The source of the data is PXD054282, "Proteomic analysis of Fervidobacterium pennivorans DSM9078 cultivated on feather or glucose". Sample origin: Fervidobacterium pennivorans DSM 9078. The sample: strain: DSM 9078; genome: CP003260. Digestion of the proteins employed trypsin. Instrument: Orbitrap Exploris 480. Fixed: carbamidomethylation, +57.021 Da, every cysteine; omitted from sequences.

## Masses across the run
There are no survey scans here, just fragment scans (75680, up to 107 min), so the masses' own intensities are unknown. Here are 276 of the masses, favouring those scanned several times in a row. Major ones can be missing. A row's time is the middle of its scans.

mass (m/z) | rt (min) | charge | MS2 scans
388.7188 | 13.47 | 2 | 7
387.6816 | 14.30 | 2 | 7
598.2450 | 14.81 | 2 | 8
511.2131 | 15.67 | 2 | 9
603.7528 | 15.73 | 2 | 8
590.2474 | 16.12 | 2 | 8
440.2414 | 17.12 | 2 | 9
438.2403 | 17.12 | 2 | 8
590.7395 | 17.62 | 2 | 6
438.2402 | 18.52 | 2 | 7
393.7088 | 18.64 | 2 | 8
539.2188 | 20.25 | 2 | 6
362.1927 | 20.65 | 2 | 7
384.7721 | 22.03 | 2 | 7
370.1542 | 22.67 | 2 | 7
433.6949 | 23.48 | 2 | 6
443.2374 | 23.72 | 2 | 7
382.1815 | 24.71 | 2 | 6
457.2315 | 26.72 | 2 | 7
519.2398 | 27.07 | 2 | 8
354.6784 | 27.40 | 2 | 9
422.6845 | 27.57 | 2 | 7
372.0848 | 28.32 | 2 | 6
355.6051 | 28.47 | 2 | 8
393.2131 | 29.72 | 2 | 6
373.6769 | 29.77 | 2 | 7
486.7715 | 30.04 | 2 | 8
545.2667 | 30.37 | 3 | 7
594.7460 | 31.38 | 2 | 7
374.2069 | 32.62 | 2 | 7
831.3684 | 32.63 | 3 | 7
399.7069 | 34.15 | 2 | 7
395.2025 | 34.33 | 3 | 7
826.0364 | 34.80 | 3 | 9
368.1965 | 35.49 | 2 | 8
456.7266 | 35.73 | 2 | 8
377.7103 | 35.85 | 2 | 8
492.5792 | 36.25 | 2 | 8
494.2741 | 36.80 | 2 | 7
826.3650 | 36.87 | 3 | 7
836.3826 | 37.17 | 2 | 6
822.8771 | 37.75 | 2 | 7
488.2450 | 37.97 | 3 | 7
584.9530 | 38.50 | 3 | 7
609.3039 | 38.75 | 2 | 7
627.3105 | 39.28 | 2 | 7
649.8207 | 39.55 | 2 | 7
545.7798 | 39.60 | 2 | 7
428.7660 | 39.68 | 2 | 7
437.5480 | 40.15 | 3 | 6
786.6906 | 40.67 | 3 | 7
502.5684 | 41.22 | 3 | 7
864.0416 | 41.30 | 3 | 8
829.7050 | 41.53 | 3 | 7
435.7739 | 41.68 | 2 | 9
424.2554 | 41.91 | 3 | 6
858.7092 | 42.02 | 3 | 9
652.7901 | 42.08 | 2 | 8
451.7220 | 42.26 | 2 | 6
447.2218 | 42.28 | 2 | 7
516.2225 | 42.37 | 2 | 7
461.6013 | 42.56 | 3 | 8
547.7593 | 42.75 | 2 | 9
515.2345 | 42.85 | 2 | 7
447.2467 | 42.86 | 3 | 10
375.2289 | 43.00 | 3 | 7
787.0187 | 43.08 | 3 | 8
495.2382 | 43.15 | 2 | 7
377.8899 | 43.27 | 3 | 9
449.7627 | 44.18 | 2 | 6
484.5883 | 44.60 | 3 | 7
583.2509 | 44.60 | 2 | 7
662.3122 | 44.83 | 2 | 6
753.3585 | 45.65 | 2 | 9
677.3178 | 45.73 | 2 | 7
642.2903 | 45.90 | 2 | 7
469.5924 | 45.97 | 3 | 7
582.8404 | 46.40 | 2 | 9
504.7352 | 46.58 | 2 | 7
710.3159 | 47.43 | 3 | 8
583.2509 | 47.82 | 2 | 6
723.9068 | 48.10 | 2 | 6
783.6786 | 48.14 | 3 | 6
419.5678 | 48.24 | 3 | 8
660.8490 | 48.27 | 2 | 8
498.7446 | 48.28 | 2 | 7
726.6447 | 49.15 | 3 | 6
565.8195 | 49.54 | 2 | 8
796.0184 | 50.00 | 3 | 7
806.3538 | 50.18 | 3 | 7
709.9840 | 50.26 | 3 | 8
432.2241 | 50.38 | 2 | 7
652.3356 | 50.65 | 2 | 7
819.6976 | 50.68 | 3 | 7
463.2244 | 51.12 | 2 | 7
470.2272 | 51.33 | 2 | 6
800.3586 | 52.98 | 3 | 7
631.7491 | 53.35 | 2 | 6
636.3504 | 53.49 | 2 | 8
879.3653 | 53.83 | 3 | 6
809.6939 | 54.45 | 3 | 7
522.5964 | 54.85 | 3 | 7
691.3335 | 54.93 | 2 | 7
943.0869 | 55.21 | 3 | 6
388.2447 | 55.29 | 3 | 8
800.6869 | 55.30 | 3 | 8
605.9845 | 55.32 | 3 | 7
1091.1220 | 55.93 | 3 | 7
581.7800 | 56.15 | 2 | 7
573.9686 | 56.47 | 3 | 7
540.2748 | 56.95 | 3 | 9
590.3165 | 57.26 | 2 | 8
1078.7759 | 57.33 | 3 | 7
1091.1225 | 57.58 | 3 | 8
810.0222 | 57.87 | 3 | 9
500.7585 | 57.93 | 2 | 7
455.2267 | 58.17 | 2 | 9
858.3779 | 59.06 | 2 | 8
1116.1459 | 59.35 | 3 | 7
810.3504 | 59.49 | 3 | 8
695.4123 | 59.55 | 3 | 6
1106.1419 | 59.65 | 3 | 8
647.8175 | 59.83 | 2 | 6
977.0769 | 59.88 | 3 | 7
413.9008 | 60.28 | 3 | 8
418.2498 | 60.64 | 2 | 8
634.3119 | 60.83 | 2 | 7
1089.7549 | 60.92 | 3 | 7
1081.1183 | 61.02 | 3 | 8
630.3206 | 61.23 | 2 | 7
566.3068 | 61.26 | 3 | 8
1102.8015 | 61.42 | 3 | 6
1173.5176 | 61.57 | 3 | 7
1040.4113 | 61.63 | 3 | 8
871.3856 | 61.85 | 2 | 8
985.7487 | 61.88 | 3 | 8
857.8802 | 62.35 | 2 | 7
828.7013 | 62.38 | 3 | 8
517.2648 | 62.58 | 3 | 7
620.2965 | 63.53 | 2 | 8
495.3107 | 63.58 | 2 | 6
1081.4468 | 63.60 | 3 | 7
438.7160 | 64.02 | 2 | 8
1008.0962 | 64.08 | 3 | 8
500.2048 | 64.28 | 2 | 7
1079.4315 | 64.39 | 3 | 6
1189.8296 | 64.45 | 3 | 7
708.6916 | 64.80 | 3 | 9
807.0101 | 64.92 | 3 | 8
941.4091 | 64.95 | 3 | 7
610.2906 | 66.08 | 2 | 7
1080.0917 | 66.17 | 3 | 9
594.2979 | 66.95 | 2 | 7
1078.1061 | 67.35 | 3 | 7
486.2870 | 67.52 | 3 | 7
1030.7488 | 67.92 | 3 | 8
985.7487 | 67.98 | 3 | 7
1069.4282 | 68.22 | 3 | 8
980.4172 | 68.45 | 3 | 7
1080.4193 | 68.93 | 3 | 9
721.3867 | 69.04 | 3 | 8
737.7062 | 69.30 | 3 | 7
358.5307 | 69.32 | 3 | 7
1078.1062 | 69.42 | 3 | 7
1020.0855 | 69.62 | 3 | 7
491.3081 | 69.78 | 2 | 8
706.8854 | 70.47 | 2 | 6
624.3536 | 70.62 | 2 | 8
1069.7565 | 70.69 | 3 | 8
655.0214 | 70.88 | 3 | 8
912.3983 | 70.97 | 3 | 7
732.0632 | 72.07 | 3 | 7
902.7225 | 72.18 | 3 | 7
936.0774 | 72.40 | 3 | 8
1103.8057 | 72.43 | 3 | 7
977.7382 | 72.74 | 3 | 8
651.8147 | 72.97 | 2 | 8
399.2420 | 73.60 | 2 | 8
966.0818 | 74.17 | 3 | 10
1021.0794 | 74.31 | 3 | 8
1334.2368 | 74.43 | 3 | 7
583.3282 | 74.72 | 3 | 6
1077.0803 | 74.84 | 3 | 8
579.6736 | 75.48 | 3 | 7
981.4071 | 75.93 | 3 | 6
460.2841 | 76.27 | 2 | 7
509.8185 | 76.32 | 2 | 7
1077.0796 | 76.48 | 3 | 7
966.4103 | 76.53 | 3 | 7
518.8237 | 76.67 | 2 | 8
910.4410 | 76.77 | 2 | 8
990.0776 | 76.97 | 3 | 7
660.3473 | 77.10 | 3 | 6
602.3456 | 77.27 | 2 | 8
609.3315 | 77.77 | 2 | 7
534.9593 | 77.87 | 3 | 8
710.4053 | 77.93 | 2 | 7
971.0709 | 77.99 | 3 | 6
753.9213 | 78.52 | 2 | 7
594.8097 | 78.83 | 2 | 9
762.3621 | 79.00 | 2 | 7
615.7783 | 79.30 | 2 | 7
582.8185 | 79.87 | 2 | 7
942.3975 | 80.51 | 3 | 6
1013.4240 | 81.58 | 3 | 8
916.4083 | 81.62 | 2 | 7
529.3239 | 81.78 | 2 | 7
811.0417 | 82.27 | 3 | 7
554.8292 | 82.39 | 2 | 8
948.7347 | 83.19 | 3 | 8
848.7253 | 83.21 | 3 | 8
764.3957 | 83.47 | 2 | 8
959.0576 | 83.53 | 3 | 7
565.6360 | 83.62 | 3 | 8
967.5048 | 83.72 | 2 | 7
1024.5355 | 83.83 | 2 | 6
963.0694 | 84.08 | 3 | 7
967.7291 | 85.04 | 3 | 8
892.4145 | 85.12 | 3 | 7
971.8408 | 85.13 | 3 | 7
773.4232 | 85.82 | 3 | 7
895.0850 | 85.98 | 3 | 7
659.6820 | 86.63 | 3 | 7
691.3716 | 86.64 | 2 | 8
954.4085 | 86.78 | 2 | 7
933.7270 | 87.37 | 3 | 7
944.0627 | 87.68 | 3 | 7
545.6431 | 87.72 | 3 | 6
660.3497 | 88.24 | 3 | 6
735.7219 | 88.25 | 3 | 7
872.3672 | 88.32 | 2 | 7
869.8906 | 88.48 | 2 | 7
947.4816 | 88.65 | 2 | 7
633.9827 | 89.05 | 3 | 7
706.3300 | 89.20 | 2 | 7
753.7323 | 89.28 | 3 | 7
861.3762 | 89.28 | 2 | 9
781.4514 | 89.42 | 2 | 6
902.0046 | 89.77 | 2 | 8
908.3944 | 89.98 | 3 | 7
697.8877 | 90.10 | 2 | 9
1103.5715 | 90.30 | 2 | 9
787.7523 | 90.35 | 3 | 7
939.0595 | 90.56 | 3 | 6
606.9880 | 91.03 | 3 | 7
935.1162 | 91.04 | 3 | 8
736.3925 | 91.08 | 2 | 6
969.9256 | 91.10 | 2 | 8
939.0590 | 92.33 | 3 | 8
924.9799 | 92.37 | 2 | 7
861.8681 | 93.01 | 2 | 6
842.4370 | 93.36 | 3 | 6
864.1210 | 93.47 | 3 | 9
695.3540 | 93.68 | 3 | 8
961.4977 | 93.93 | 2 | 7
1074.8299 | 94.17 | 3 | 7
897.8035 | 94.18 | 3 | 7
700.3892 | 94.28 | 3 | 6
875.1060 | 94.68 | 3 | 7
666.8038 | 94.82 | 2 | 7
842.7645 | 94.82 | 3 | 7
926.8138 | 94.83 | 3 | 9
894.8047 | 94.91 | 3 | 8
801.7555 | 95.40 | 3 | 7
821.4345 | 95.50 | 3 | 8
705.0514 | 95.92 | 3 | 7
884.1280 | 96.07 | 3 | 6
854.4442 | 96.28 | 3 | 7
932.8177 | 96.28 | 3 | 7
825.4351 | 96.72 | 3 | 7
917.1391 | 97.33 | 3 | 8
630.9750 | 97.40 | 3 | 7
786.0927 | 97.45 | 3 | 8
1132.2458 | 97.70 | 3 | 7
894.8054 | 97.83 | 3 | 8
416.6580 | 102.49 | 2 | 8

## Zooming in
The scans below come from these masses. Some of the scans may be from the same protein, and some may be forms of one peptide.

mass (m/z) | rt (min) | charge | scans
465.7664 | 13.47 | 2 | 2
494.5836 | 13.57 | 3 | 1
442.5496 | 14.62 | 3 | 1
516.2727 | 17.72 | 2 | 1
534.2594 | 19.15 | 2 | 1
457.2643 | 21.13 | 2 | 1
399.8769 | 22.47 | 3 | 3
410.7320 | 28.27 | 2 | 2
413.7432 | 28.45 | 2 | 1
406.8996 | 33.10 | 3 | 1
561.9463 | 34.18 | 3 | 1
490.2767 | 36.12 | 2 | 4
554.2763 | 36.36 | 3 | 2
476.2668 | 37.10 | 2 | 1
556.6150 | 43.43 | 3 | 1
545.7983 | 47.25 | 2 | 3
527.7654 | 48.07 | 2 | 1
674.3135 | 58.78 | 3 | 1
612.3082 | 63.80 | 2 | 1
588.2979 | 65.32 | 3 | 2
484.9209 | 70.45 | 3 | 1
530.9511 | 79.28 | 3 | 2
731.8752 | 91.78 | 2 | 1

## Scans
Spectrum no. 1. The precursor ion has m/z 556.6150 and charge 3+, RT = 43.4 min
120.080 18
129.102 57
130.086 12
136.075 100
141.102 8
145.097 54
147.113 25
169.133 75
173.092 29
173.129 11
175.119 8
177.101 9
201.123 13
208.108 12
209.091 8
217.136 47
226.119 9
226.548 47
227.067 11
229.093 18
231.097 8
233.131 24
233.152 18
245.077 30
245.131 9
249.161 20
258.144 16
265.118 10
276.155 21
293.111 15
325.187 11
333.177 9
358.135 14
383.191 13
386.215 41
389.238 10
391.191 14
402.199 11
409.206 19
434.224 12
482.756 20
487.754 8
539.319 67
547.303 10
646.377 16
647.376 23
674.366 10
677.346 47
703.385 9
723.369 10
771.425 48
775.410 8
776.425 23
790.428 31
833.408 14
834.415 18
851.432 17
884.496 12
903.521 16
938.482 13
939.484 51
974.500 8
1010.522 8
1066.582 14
Call: LMNNEYLIGTKDEK
Conf.: 99%
Not ruled out: none close
From: PAS domain S-box (Ferpe_1899, H9UEK5)
Peaks accounted for: 147.113 is y1; 276.155 is y2; 677.346 is y6; 790.428 is y7; 903.521 is y8; 1066.582 is y9; 245.131 is b2; 129.102 is y1-H2O; 130.086 is y1-NH3; 258.144 is y2-H2O; 217.136 is a2; 834.415 is precursor^2; 358.135 is int(NNE); 402.199 is int(GTKD); 136.075 is Y immonium

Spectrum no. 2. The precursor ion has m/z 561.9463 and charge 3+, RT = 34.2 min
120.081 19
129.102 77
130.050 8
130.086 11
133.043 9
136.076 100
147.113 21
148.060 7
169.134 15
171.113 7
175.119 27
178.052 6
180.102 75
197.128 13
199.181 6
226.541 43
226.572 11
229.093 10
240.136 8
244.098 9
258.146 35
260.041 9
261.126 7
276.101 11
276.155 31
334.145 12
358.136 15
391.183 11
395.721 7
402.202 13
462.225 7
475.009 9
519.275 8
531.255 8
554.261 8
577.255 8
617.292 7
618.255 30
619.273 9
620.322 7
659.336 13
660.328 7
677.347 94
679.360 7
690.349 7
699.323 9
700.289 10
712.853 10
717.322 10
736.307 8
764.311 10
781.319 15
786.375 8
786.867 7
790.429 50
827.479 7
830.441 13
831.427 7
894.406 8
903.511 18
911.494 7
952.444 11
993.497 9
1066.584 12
Against scan 1, the neutral mass is about 15.99 Da heavier. Recurring here: that scan's y1, y2, y6, y7, y8 and y9. Moved by the same mass: that scan's b2 to 261.126.
Call: LM[+15.9949]NNEYLIGTKDEK
Conf.: 99%
Not ruled out: none close
From: PAS domain S-box (Ferpe_1899, H9UEK5)
Peaks accounted for: 147.113 is y1; 276.155 is y2; 391.183 is y3; 519.275 is y4; 620.322 is y5; 677.347 is y6; 790.429 is y7; 395.721 is y7^2; 903.511 is y8; 1066.584 is y9; 261.126 is b2; 618.255 is b5; 781.319 is b6; 894.406 is b7; 129.102 is y1-H2O; 130.086 is y1-NH3; 258.146 is y2-H2O; 659.336 is y6-H2O; 660.328 is y6-NH3; 197.128 is b2-CH4SO; 358.136 is b3-NH3; 554.261 is b5-CH4SO; 717.322 is b6-CH4SO; 171.113 is int(IG); 229.093 is int(NN); 402.202 is int(GTKD); 136.076 is Y immonium

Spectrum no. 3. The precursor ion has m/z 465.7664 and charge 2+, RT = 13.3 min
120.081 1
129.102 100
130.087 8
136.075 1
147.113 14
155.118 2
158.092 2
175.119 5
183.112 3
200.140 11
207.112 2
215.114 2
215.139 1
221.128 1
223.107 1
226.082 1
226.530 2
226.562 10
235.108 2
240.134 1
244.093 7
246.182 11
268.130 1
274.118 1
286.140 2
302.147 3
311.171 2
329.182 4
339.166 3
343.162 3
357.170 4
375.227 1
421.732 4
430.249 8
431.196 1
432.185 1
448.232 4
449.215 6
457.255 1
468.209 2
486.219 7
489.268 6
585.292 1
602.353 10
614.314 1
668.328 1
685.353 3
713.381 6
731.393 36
Call: AKEINEVK
Conf.: 99%
Not ruled out: none close
From: PAS domain S-box (Ferpe_1899, H9UEK5)
Peaks accounted for: 147.113 is y1; 246.182 is y2; 375.227 is y3; 489.268 is y4; 602.353 is y5; 731.393 is y6; 430.249 is y7^2; 200.140 is b2; 329.182 is b3; 685.353 is b6; 129.102 is y1-H2O; 130.087 is y1-NH3; 713.381 is y6-H2O; 421.732 is y7-NH3^2; 183.112 is b2-NH3; 311.171 is b3-H2O; 668.328 is b6-NH3; 457.255 is precursor-NH3^2; 226.082 is int(NE-H2O); 244.093 is int(NE); 343.162 is int(NEV); 486.219 is int(EINE)

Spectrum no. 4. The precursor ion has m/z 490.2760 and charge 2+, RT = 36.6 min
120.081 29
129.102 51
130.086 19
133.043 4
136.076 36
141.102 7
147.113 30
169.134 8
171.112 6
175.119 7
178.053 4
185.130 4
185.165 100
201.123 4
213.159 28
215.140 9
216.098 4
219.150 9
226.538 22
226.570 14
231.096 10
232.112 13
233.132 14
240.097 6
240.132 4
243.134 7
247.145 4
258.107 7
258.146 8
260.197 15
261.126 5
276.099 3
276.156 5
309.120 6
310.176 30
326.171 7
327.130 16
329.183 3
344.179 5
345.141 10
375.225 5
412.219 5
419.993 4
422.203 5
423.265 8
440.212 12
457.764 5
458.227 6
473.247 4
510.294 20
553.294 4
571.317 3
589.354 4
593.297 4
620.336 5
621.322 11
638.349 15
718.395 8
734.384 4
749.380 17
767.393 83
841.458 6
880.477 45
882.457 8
Call: VLEQSLYK
Conf.: 99%
Not ruled out: none close
From: PAS domain S-box (Ferpe_1899, H9UEK5)
Peaks accounted for: 147.113 is y1; 310.176 is y2; 510.294 is y4; 638.349 is y5; 767.393 is y6; 880.477 is y7; 213.159 is b2; 129.102 is y1-H2O; 130.086 is y1-NH3; 620.336 is y5-H2O; 621.322 is y5-NH3; 749.380 is y6-H2O; 185.165 is a2; 201.123 is int(SL); 215.140 is int(LE-CO); 216.098 is int(QS); 240.097 is int(EQ-H2O); 243.134 is int(LE); 258.107 is int(EQ); 327.130 is int(EQS-H2O); 329.183 is int(QSL); 345.141 is int(EQS); 458.227 is int(LEQS); 136.076 is Y immonium

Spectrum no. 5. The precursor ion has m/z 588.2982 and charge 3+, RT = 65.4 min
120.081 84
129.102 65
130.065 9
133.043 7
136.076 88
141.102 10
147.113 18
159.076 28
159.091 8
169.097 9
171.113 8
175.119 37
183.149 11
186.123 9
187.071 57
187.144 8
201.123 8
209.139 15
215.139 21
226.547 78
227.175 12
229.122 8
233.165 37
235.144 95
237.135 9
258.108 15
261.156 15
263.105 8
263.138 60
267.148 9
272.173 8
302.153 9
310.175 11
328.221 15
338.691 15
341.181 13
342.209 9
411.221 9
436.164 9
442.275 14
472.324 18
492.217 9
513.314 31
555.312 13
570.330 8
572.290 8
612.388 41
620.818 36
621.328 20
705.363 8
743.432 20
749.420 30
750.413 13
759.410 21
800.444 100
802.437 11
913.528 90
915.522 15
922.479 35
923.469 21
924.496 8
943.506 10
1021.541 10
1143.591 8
Call: IFFDPAEGHPQITYK
Conf.: 99%
Not ruled out: none close
From: Alpha-amylase (Ferpe_1457, H9UDD3)
Peaks accounted for: 147.113 is y1; 310.175 is y2; 411.221 is y3; 749.420 is y6; 943.506 is y8; 1143.591 is y10; 572.290 is y10^2; 620.818 is y11^2; 261.156 is b2; 129.102 is y1-H2O; 233.165 is a2; 258.108 is int(AEG); 492.217 is int(PAEGH); 120.081 is F immonium; 136.076 is Y immonium
Looks chimeric with: YVIGMVAPAVR (2+), giving 175.119 is y1; 263.138 is b2; 442.275 is y4; 513.314 is y5; 800.444 is y8; 913.528 is y9

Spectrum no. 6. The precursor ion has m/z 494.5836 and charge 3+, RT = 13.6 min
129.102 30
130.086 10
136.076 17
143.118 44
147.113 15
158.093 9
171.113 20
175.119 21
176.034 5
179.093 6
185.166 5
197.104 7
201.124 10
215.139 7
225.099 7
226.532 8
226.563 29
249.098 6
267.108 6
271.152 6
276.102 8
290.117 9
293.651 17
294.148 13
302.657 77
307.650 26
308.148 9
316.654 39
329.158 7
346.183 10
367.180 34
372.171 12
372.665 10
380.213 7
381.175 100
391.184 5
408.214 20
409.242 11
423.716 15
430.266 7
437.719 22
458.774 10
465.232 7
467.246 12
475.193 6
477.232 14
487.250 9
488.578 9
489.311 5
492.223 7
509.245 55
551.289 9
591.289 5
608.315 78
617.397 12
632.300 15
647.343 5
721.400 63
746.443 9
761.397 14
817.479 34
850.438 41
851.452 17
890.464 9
Call: RNHSHEIVYNGR
Conf.: 99%
Not ruled out: none close
From: PAS domain S-box (Ferpe_1899, H9UEK5)
Peaks accounted for: 175.119 is y1; 346.183 is y3; 509.245 is y4; 608.315 is y5; 721.400 is y6; 850.438 is y7; 271.152 is b2; 408.214 is b3; 632.300 is b5; 316.654 is b5^2; 381.175 is b6^2; 437.719 is b7^2; 487.250 is b8^2; 158.093 is y1-NH3; 329.158 is y3-NH3; 492.223 is y4-NH3; 591.289 is y5-NH3; 391.184 is b3-NH3; 477.232 is b4-H2O; 307.650 is b5-H2O^2; 372.171 is b6-H2O^2; 372.665 is b6-NH3^2; 380.213 is a3; 488.578 is precursor-H2O^3; 197.104 is int(HS-CO); 225.099 is int(HS); 249.098 is int(HE-H2O); 267.108 is int(HE); 136.076 is Y immonium

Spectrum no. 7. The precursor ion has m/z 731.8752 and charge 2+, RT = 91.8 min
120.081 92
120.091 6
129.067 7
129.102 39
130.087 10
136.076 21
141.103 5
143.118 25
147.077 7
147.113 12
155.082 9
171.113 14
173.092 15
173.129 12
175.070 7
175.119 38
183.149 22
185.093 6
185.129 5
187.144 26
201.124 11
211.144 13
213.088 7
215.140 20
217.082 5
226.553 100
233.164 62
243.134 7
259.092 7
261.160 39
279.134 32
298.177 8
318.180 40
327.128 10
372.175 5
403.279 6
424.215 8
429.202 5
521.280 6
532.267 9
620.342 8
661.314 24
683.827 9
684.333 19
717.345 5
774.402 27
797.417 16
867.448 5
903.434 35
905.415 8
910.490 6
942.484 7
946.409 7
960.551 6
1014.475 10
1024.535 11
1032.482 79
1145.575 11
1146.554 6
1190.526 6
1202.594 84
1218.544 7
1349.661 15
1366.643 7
Call: IFGIEEIEEIDR
Conf.: 99%
Not ruled out: none close
From: PAS domain S-box (Ferpe_1899, H9UEK5)
Peaks accounted for: 175.119 is y1; 532.267 is y4; 661.314 is y5; 774.402 is y6; 903.434 is y7; 1032.482 is y8; 1145.575 is y9; 1202.594 is y10; 1349.661 is y11; 261.160 is b2; 318.180 is b3; 1014.475 is y8-H2O; 233.164 is a2; 143.118 is int(GI-CO); 171.113 is int(GI); 215.140 is int(IE-CO); 243.134 is int(IE); 259.092 is int(EE); 372.175 is int(IEE); 120.081 is F immonium

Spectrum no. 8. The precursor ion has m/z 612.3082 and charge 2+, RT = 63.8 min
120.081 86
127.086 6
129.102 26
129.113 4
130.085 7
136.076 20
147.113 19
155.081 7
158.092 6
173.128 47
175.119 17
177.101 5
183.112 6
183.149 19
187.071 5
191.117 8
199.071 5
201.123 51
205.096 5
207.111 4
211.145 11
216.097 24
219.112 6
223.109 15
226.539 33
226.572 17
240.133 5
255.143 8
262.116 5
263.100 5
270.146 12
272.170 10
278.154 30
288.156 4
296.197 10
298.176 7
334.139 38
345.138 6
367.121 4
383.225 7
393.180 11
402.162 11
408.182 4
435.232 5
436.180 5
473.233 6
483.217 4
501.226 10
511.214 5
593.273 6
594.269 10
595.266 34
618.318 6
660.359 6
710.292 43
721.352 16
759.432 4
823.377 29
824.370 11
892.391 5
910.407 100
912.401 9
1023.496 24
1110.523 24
Call: LSISIDCYPR
Conf.: 99%
Not ruled out: none close
From: Alpha-amylase (Ferpe_1457, H9UDD3)
Peaks accounted for: 175.119 is y1; 272.170 is y2; 435.232 is y3; 595.266 is y4; 710.292 is y5; 823.377 is y6; 910.407 is y7; 1023.496 is y8; 1110.523 is y9; 201.123 is b2; 158.092 is y1-NH3; 255.143 is y2-NH3; 892.391 is y7-H2O; 183.112 is b2-H2O; 296.197 is b3-H2O; 383.225 is b4-H2O; 173.128 is a2; 270.146 is int(SIS-H2O); 288.156 is int(SIS); 129.113 is R immonium; 136.076 is Y immonium

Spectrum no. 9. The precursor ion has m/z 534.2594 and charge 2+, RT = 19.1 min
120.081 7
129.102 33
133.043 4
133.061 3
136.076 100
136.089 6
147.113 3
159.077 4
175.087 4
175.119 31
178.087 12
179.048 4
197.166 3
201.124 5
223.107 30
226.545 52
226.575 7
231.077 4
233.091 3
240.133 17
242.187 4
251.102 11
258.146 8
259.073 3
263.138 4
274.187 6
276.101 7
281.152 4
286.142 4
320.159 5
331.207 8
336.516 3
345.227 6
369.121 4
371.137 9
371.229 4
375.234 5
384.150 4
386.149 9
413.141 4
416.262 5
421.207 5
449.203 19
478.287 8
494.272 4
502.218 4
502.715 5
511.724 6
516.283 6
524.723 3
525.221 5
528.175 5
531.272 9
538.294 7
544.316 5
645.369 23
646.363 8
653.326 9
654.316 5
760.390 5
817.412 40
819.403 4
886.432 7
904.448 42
Call: YSGDTQAGIR
Conf.: 99%
Not ruled out: none close
From: Alpha-amylase (Ferpe_1457, H9UDD3)
Peaks accounted for: 175.119 is y1; 345.227 is y3; 416.262 is y4; 544.316 is y5; 645.369 is y6; 760.390 is y7; 817.412 is y8; 904.448 is y9; 251.102 is b2; 886.432 is y9-H2O; 233.091 is b2-H2O; 223.107 is a2; 136.076 is Y immonium

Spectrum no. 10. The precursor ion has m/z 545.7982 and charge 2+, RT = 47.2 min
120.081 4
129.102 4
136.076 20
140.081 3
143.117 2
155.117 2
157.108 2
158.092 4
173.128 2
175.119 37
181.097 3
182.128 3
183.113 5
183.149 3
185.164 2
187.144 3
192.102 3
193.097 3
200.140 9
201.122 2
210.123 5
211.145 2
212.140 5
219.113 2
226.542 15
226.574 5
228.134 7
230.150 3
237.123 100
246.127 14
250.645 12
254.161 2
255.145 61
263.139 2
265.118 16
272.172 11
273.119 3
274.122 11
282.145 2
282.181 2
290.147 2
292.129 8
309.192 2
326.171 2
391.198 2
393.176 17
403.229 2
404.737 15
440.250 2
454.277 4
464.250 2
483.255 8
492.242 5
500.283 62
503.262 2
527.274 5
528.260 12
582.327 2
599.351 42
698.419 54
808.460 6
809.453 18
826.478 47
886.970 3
Call: TYQVVPIDR
Conf.: 99%
Not ruled out: none close
From: PAS domain S-box (Ferpe_1899, H9UEK5)
Peaks accounted for: 175.119 is y1; 290.147 is y2; 403.229 is y3; 500.283 is y4; 250.645 is y4^2; 599.351 is y5; 698.419 is y6; 826.478 is y7; 265.118 is b2; 393.176 is b3; 492.242 is b4; 157.108 is y1-H2O; 158.092 is y1-NH3; 273.119 is y2-NH3; 483.255 is y4-NH3; 582.327 is y5-NH3; 808.460 is y7-H2O; 809.453 is y7-NH3; 404.737 is y7-H2O^2; 237.123 is a2; 464.250 is a4; 183.149 is int(PI-CO); 200.140 is int(QV-CO); 211.145 is int(PI); 228.134 is int(QV); 292.129 is int(YQ); 326.171 is int(PID); 391.198 is int(YQV); 136.076 is Y immonium

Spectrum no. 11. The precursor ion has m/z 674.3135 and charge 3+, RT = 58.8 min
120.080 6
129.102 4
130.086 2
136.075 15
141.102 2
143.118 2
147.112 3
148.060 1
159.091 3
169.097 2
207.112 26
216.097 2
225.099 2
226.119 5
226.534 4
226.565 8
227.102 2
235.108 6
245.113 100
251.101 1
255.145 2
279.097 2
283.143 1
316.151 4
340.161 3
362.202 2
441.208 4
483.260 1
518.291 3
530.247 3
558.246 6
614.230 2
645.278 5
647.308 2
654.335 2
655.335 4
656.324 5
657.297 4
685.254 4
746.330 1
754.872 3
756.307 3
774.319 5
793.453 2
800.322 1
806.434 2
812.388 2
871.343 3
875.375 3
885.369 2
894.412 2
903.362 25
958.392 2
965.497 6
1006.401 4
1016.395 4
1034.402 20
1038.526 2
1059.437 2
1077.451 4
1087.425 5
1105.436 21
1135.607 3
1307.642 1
Call: SFYDSNGDGIGDFKGVSQK
Conf.: 99%
Not ruled out: none close
From: Alpha-amylase (Ferpe_1457, H9UDD3)
Peaks accounted for: 147.112 is y1; 362.202 is y3; 518.291 is y5; 793.453 is y7; 965.497 is y9; 483.260 is y9^2; 1135.607 is y11; 1307.642 is y13; 654.335 is y13^2; 754.872 is y15^2; 812.388 is y16^2; 235.108 is b2; 129.102 is y1-H2O; 130.086 is y1-NH3; 207.112 is a2; 120.080 is F immonium; 136.075 is Y immonium

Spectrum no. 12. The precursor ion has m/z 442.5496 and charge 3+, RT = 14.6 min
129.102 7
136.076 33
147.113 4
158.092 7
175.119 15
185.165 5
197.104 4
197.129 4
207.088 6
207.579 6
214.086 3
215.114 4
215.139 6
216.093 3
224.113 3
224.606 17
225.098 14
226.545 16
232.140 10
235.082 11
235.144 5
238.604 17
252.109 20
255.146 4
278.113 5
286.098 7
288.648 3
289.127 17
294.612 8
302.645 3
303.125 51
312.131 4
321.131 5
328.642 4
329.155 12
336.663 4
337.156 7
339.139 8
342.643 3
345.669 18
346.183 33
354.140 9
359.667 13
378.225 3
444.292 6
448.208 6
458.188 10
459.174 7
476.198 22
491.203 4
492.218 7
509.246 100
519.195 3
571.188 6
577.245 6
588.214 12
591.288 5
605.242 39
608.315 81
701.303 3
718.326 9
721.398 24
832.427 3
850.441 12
Compared with scan 6, this peptide measures about 156.10 Da lighter. Shared peaks include scan 6's y1, y3, y4, y5, y6 and y7. Shifted by that mass, divided by the ion's charge: scan 6's b3 to 252.109 (b2 here), b5 to 476.198 (b4 here), b5^2 to 238.604 (b4^2 here), b6^2 to 303.125 (b5^2 here), b7^2 to 359.667 (b6^2 here).
Call: NHSHEIVYNGR
Conf.: 99%
Not ruled out: none close
From: PAS domain S-box (Ferpe_1899, H9UEK5)
Peaks accounted for: 175.119 is y1; 232.140 is y2; 346.183 is y3; 509.246 is y4; 608.315 is y5; 721.398 is y6; 850.441 is y7; 252.109 is b2; 339.139 is b3; 476.198 is b4; 238.604 is b4^2; 605.242 is b5; 303.125 is b5^2; 718.326 is b6; 359.667 is b6^2; 158.092 is y1-NH3; 215.114 is y2-NH3; 329.155 is y3-NH3; 492.218 is y4-NH3; 591.288 is y5-NH3; 832.427 is y7-H2O; 235.082 is b2-NH3; 321.131 is b3-H2O; 458.188 is b4-H2O; 459.174 is b4-NH3; 588.214 is b5-NH3; 294.612 is b5-NH3^2; 701.303 is b6-NH3; 224.113 is a2; 448.208 is a4; 577.245 is a5; 197.104 is int(HS-CO); 207.088 is int(HS-H2O); 225.098 is int(HS); 278.113 is int(YN); 354.140 is int(SHE); 491.203 is int(HSHE); 136.076 is Y immonium

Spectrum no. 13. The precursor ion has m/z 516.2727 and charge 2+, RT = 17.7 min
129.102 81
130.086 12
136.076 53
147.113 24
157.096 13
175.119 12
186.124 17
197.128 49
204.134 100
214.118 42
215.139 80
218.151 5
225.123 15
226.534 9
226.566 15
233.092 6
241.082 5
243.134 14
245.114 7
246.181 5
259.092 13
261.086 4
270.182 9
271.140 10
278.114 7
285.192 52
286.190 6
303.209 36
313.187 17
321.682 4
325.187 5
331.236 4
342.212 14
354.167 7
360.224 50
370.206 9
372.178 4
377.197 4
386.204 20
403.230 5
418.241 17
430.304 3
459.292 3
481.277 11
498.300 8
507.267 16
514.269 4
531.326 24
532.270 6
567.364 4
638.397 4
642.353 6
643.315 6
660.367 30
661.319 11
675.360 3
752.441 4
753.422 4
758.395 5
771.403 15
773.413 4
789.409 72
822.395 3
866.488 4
Call: EIEEIDRK
Conf.: 99%
Not ruled out: none close
From: PAS domain S-box (Ferpe_1899, H9UEK5)
Peaks accounted for: 147.113 is y1; 418.241 is y3; 531.326 is y4; 660.367 is y5; 789.409 is y6; 243.134 is b2; 372.178 is b3; 129.102 is y1-H2O; 130.086 is y1-NH3; 286.190 is y2-NH3; 642.353 is y5-H2O; 321.682 is y5-H2O^2; 771.403 is y6-H2O; 386.204 is y6-H2O^2; 225.123 is b2-H2O; 354.167 is b3-H2O; 215.139 is a2; 507.267 is precursor-H2O^2

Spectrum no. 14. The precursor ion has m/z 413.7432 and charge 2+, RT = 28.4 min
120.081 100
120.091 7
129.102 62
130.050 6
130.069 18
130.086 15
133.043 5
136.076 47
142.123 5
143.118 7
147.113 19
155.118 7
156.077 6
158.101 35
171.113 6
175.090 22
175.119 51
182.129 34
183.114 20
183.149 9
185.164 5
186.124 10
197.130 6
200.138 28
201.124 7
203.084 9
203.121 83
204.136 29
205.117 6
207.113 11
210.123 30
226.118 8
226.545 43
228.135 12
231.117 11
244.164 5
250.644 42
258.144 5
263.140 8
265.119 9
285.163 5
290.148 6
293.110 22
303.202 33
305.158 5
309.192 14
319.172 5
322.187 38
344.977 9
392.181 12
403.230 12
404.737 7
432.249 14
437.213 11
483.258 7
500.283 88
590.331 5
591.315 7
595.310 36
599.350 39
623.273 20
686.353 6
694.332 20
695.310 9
Against scan 10, the neutral mass is about 264.11 Da lighter. Recurring here: that scan's y1, y2, y3, y4, y4^2 and y5. Shifted by that mass: that scan's b4 to 228.135 (b2 here).
Call: QVVPIDR
Conf.: 99%
Not ruled out: none close
From: PAS domain S-box (Ferpe_1899, H9UEK5)
Peaks accounted for: 175.119 is y1; 290.148 is y2; 403.230 is y3; 500.283 is y4; 250.644 is y4^2; 599.350 is y5; 228.135 is b2; 483.258 is y4-NH3; 210.123 is b2-H2O; 309.192 is b3-H2O; 200.138 is a2; 404.737 is precursor-H2O^2

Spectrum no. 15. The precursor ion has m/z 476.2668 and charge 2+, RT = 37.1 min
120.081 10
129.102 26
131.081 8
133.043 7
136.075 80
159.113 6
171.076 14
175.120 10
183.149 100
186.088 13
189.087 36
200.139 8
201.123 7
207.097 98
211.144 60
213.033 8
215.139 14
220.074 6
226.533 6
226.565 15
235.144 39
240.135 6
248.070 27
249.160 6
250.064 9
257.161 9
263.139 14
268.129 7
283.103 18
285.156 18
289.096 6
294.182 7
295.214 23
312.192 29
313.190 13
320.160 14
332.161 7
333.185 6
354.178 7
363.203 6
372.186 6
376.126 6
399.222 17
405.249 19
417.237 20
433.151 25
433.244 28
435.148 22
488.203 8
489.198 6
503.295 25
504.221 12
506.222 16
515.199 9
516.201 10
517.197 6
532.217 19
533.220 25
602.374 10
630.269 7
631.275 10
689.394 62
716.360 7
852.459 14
Call: VYSVGISAR
Conf.: 80%
Not ruled out: none close
From: Alpha-amylase (Ferpe_1457, H9UDD3), if the peptide is right
Peaks accounted for: 175.120 is y1; 333.185 is y3; 503.295 is y5; 689.394 is y7; 852.459 is y8; 263.139 is b2; 332.161 is b3-H2O; 235.144 is a2; 136.075 is Y immonium

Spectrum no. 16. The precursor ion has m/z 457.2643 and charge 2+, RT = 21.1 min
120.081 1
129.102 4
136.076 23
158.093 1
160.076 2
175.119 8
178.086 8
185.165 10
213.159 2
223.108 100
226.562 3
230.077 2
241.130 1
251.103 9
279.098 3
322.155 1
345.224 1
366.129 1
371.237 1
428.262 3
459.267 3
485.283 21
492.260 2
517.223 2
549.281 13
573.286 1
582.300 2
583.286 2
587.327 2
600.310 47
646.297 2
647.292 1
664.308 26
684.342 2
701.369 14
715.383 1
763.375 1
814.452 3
Call: VLNQNGIR
Conf.: 90%
Not ruled out: none close
From: Alpha-amylase (Ferpe_1457, H9UDD3)
Peaks accounted for: 175.119 is y1; 345.224 is y3; 459.267 is y4; 587.327 is y5; 701.369 is y6; 814.452 is y7; 213.159 is b2; 158.093 is y1-NH3; 684.342 is y6-NH3; 185.165 is a2

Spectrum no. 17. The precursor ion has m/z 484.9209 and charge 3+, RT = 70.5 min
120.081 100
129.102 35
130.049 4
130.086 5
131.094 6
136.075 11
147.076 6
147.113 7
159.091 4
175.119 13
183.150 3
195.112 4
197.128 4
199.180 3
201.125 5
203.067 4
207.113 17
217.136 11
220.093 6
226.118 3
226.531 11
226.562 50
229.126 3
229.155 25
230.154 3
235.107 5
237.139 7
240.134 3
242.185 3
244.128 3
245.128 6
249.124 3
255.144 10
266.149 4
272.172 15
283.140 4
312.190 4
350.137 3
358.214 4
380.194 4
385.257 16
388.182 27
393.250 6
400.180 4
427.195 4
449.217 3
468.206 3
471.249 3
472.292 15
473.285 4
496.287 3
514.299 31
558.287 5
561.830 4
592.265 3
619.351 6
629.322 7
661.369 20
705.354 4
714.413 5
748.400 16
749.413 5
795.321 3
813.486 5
Call: NKDISFSFELPR
Conf.: 98%
Not ruled out: none close
From: Alpha-amylase (Ferpe_1457, H9UDD3)
Peaks accounted for: 175.119 is y1; 272.172 is y2; 385.257 is y3; 514.299 is y4; 661.369 is y5; 748.400 is y6; 558.287 is b5; 705.354 is b6; 255.144 is y2-NH3; 496.287 is y4-H2O; 226.118 is b2-NH3; 388.182 is b7-NH3^2; 201.125 is int(IS); 207.113 is int(SF-CO); 235.107 is int(SF); 244.128 is int(KD); 120.081 is F immonium

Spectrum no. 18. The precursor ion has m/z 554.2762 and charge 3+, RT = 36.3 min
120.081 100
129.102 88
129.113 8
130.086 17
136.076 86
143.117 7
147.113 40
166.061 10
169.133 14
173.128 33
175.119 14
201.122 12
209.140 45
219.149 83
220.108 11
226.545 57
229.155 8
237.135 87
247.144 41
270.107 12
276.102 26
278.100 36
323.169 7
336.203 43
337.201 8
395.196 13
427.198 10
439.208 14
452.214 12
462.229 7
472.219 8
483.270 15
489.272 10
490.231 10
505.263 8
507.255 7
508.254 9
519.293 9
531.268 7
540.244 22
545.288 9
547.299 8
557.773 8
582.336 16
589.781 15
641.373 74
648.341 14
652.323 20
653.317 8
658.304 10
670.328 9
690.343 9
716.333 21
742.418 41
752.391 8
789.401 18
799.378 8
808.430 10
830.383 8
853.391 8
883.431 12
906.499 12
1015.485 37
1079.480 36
Call: FVVHVPEHYTSM[+15.9949]AK
Conf.: 99%
Not ruled out: none close
From: PAS domain S-box (Ferpe_1899, H9UEK5)
Peaks accounted for: 147.113 is y1; 452.214 is y4; 716.333 is y6; 853.391 is y7; 427.198 is y7^2; 1079.480 is y9; 540.244 is y9^2; 589.781 is y10^2; 658.304 is y11^2; 439.208 is y11^3; 247.144 is b2; 483.270 is b4; 582.336 is b5; 808.430 is b7; 129.102 is y1-H2O; 130.086 is y1-NH3; 201.122 is y2-NH3; 395.196 is y7-CH4SO^2; 1015.485 is y9-CH4SO; 219.149 is a2; 336.203 is int(VVH); 120.081 is F immonium; 136.076 is Y immonium

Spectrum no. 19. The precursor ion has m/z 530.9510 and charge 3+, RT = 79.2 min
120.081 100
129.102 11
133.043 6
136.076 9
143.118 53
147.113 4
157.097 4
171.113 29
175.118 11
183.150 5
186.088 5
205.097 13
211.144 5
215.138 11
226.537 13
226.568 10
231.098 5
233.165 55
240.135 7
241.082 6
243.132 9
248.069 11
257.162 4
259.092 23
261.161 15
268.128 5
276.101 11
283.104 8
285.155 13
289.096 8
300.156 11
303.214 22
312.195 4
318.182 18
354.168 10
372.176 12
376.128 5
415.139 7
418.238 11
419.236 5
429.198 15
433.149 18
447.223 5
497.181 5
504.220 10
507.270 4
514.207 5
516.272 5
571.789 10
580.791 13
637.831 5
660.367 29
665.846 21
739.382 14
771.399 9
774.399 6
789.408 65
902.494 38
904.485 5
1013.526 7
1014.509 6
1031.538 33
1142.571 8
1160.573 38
Against scan 7, this peptide measures about 128.10 Da heavier. Shared peaks include that scan's b2 and b3. Moved by the same mass: that scan's y1 to 303.214 (y2 here), y4 to 660.367 (y5 here), y5 to 789.408 (y6 here), y6 to 902.494 (y7 here), y7 to 1031.538 (y8 here).
Call: IFGIEEIEEIDRK
Conf.: 99%
Not ruled out: none close
From: PAS domain S-box (Ferpe_1899, H9UEK5)
Peaks accounted for: 147.113 is y1; 303.214 is y2; 418.238 is y3; 660.367 is y5; 789.408 is y6; 902.494 is y7; 1031.538 is y8; 516.272 is y8^2; 1160.573 is y9; 580.791 is y9^2; 665.846 is y11^2; 739.382 is y12^2; 261.161 is b2; 318.182 is b3; 129.102 is y1-H2O; 257.162 is y4-H2O^2; 771.399 is y6-H2O; 1013.526 is y8-H2O; 1014.509 is y8-NH3; 507.270 is y8-H2O^2; 1142.571 is y9-H2O; 571.789 is y9-H2O^2; 233.165 is a2; 143.118 is int(GI-CO); 171.113 is int(GI); 205.097 is int(FG); 215.138 is int(IE-CO); 231.098 is int(EE-CO); 241.082 is int(EE-H2O); 243.132 is int(IE); 259.092 is int(EE); 300.156 is int(GIE); 354.168 is int(IEE-H2O); 372.176 is int(IEE); 429.198 is int(GIEE); 447.223 is int(FGIE); 120.081 is F immonium

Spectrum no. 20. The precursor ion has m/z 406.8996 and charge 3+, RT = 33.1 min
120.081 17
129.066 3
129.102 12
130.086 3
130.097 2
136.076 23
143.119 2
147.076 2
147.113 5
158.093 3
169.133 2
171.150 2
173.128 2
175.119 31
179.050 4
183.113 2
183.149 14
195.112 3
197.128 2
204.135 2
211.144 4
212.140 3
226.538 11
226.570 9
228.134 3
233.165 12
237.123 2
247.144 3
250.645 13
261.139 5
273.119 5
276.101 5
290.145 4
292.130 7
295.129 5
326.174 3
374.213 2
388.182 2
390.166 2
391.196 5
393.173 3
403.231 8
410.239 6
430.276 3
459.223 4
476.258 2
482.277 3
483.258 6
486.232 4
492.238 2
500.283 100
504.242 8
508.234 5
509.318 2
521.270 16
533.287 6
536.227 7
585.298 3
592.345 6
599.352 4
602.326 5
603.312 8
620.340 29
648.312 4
Relative to scan 10, the neutral mass is about 128.10 Da heavier. The peaks in common include that scan's y1, y2, y3, y4, y4^2 and y5. Moved by the same mass: scan 10's b3 to 521.270 (b4 here), b4 to 620.340 (b5 here).
Call: KTYQVVPIDR
Conf.: 99%
Not ruled out: none close
From: PAS domain S-box (Ferpe_1899, H9UEK5)
Peaks accounted for: 175.119 is y1; 290.145 is y2; 403.231 is y3; 500.283 is y4; 250.645 is y4^2; 599.352 is y5; 521.270 is b4; 261.139 is b4^2; 620.340 is b5; 158.093 is y1-NH3; 273.119 is y2-NH3; 482.277 is y4-H2O; 483.258 is y4-NH3; 212.140 is b2-H2O; 504.242 is b4-NH3; 602.326 is b5-H2O; 603.312 is b5-NH3; 592.345 is a5; 169.133 is int(VP-CO); 183.149 is int(PI-CO); 197.128 is int(VP); 211.144 is int(PI); 228.134 is int(QV); 292.130 is int(YQ); 326.174 is int(PID); 391.196 is int(YQV); 136.076 is Y immonium

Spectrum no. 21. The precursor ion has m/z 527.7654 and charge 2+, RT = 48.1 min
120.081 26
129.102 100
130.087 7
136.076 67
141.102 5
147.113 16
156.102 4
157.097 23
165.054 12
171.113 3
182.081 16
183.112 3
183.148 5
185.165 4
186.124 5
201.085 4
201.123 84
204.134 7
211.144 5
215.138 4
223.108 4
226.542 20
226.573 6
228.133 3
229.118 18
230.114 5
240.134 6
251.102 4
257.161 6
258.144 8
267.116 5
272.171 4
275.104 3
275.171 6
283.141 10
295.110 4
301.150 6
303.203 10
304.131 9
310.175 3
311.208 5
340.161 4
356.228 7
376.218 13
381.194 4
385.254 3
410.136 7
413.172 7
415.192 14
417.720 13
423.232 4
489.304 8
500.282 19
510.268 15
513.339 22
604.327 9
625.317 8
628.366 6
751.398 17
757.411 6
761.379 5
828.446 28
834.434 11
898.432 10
Call: GVM[+15.9949]FDITQK
Conf.: 99%
Not ruled out: none close
From: PAS domain S-box (Ferpe_1899, H9UEK5)
Peaks accounted for: 147.113 is y1; 275.171 is y2; 376.218 is y3; 489.304 is y4; 604.327 is y5; 751.398 is y6; 898.432 is y7; 157.097 is b2; 304.131 is b3; 130.087 is y1-NH3; 257.161 is y2-H2O; 258.144 is y2-NH3; 834.434 is y7-CH4SO; 240.134 is b3-CH4SO; 129.102 is a2; 410.136 is int(M[+15.9949]FD); 120.081 is F immonium

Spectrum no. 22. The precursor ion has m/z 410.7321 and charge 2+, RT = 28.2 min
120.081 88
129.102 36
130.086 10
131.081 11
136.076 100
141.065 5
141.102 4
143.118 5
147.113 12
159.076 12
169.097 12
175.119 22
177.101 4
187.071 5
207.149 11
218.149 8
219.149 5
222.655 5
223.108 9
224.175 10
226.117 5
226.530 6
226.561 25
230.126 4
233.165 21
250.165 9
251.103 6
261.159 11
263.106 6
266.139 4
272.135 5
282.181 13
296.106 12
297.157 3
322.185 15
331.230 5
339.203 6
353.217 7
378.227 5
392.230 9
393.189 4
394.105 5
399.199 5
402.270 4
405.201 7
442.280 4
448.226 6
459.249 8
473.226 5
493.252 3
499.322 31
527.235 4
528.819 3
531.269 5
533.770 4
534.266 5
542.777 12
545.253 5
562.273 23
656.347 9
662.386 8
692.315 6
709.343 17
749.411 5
Call: ASYPALAK
Conf.: 99%
Not ruled out: none close
From: Alpha-amylase (Ferpe_1457, H9UDD3)
Peaks accounted for: 147.113 is y1; 218.149 is y2; 331.230 is y3; 402.270 is y4; 499.322 is y5; 250.165 is y5^2; 662.386 is y6; 749.411 is y7; 159.076 is b2; 129.102 is y1-H2O; 130.086 is y1-NH3; 141.065 is b2-H2O; 131.081 is a2; 282.181 is int(PAL); 353.217 is int(PALA); 136.076 is Y immonium

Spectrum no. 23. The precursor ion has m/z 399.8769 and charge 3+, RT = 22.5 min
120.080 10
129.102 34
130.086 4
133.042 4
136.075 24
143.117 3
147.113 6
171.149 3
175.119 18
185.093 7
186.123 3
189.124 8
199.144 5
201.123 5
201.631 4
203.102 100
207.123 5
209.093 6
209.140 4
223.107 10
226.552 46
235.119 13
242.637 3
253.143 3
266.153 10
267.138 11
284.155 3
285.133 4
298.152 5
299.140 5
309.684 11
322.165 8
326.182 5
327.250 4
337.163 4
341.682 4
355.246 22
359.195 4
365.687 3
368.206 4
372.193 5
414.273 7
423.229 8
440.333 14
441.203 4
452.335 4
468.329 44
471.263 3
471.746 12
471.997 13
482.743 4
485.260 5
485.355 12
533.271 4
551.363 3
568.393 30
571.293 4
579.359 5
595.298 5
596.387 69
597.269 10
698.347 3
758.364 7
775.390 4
Call: KFHAQYPHVA
Conf.: 60%
Not ruled out: none close
From: PAS domain S-box (Ferpe_1899, H9UEK5), if the peptide is right
Peaks accounted for: 189.124 is y2; 326.182 is y3; 423.229 is y4; 242.637 is b4^2; 775.390 is b6; 595.298 is b5-NH3; 298.152 is b5-NH3^2; 758.364 is b6-NH3; 120.080 is F immonium; 136.075 is Y immonium

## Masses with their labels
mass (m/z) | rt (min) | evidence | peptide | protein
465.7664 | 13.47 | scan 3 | AKEINEVK | PAS domain S-box (H9UEK5)
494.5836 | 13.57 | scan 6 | RNHSHEIVYNGR | PAS domain S-box (H9UEK5)
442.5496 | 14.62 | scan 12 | NHSHEIVYNGR | PAS domain S-box (H9UEK5)
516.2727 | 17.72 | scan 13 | EIEEIDRK | PAS domain S-box (H9UEK5)
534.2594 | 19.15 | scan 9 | YSGDTQAGIR | Alpha-amylase (H9UDD3)
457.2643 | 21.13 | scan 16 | VLNQNGIR | Alpha-amylase (H9UDD3)
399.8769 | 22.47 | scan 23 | KFHAQYPHVA (uncertain) | PAS domain S-box (H9UEK5), if the peptide is right
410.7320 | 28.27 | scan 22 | ASYPALAK | Alpha-amylase (H9UDD3)
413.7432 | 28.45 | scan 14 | QVVPIDR | PAS domain S-box (H9UEK5)
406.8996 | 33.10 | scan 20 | KTYQVVPIDR | PAS domain S-box (H9UEK5)
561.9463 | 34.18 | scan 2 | LM[+15.9949]NNEYLIGTKDEK | PAS domain S-box (H9UEK5)
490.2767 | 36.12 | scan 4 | VLEQSLYK | PAS domain S-box (H9UEK5)
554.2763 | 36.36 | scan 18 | FVVHVPEHYTSM[+15.9949]AK | PAS domain S-box (H9UEK5)
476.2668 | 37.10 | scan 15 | VYSVGISAR (uncertain) | Alpha-amylase (H9UDD3), if the peptide is right
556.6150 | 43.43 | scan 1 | LMNNEYLIGTKDEK | PAS domain S-box (H9UEK5)
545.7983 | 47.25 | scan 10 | TYQVVPIDR | PAS domain S-box (H9UEK5)
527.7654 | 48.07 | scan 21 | GVM[+15.9949]FDITQK | PAS domain S-box (H9UEK5)
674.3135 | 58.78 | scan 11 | SFYDSNGDGIGDFKGVSQK | Alpha-amylase (H9UDD3)
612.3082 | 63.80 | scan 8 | LSISIDCYPR | Alpha-amylase (H9UDD3)
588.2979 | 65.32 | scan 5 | IFFDPAEGHPQITYK | Alpha-amylase (H9UDD3)
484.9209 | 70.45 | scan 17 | NKDISFSFELPR | Alpha-amylase (H9UDD3)
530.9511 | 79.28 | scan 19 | IFGIEEIEEIDRK | PAS domain S-box (H9UEK5)
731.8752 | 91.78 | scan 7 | IFGIEEIEEIDR | PAS domain S-box (H9UEK5)

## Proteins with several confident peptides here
- Scans 1, 2, 3, 4, 6, 7, 10, 12, 13, 14, 18, 19, 20 and 21: 13 peptides of PAS domain S-box (Ferpe_1899, H9UEK5). These scans cover residues 53-65, 71-82, 102-118, 161-174, 179-186, 193-202 and 205-218 of its 408 residues. Scan 23 may belong here too.
- Scans 5, 8, 9, 11, 16, 17 and 22: 7 peptides of Alpha-amylase (Ferpe_1457, H9UDD3). These scans cover residues 87-98, 189-198, 243-257, 371-389, 439-446, 662-671 and 781-788 of its 874 residues. Scan 15 may belong here too.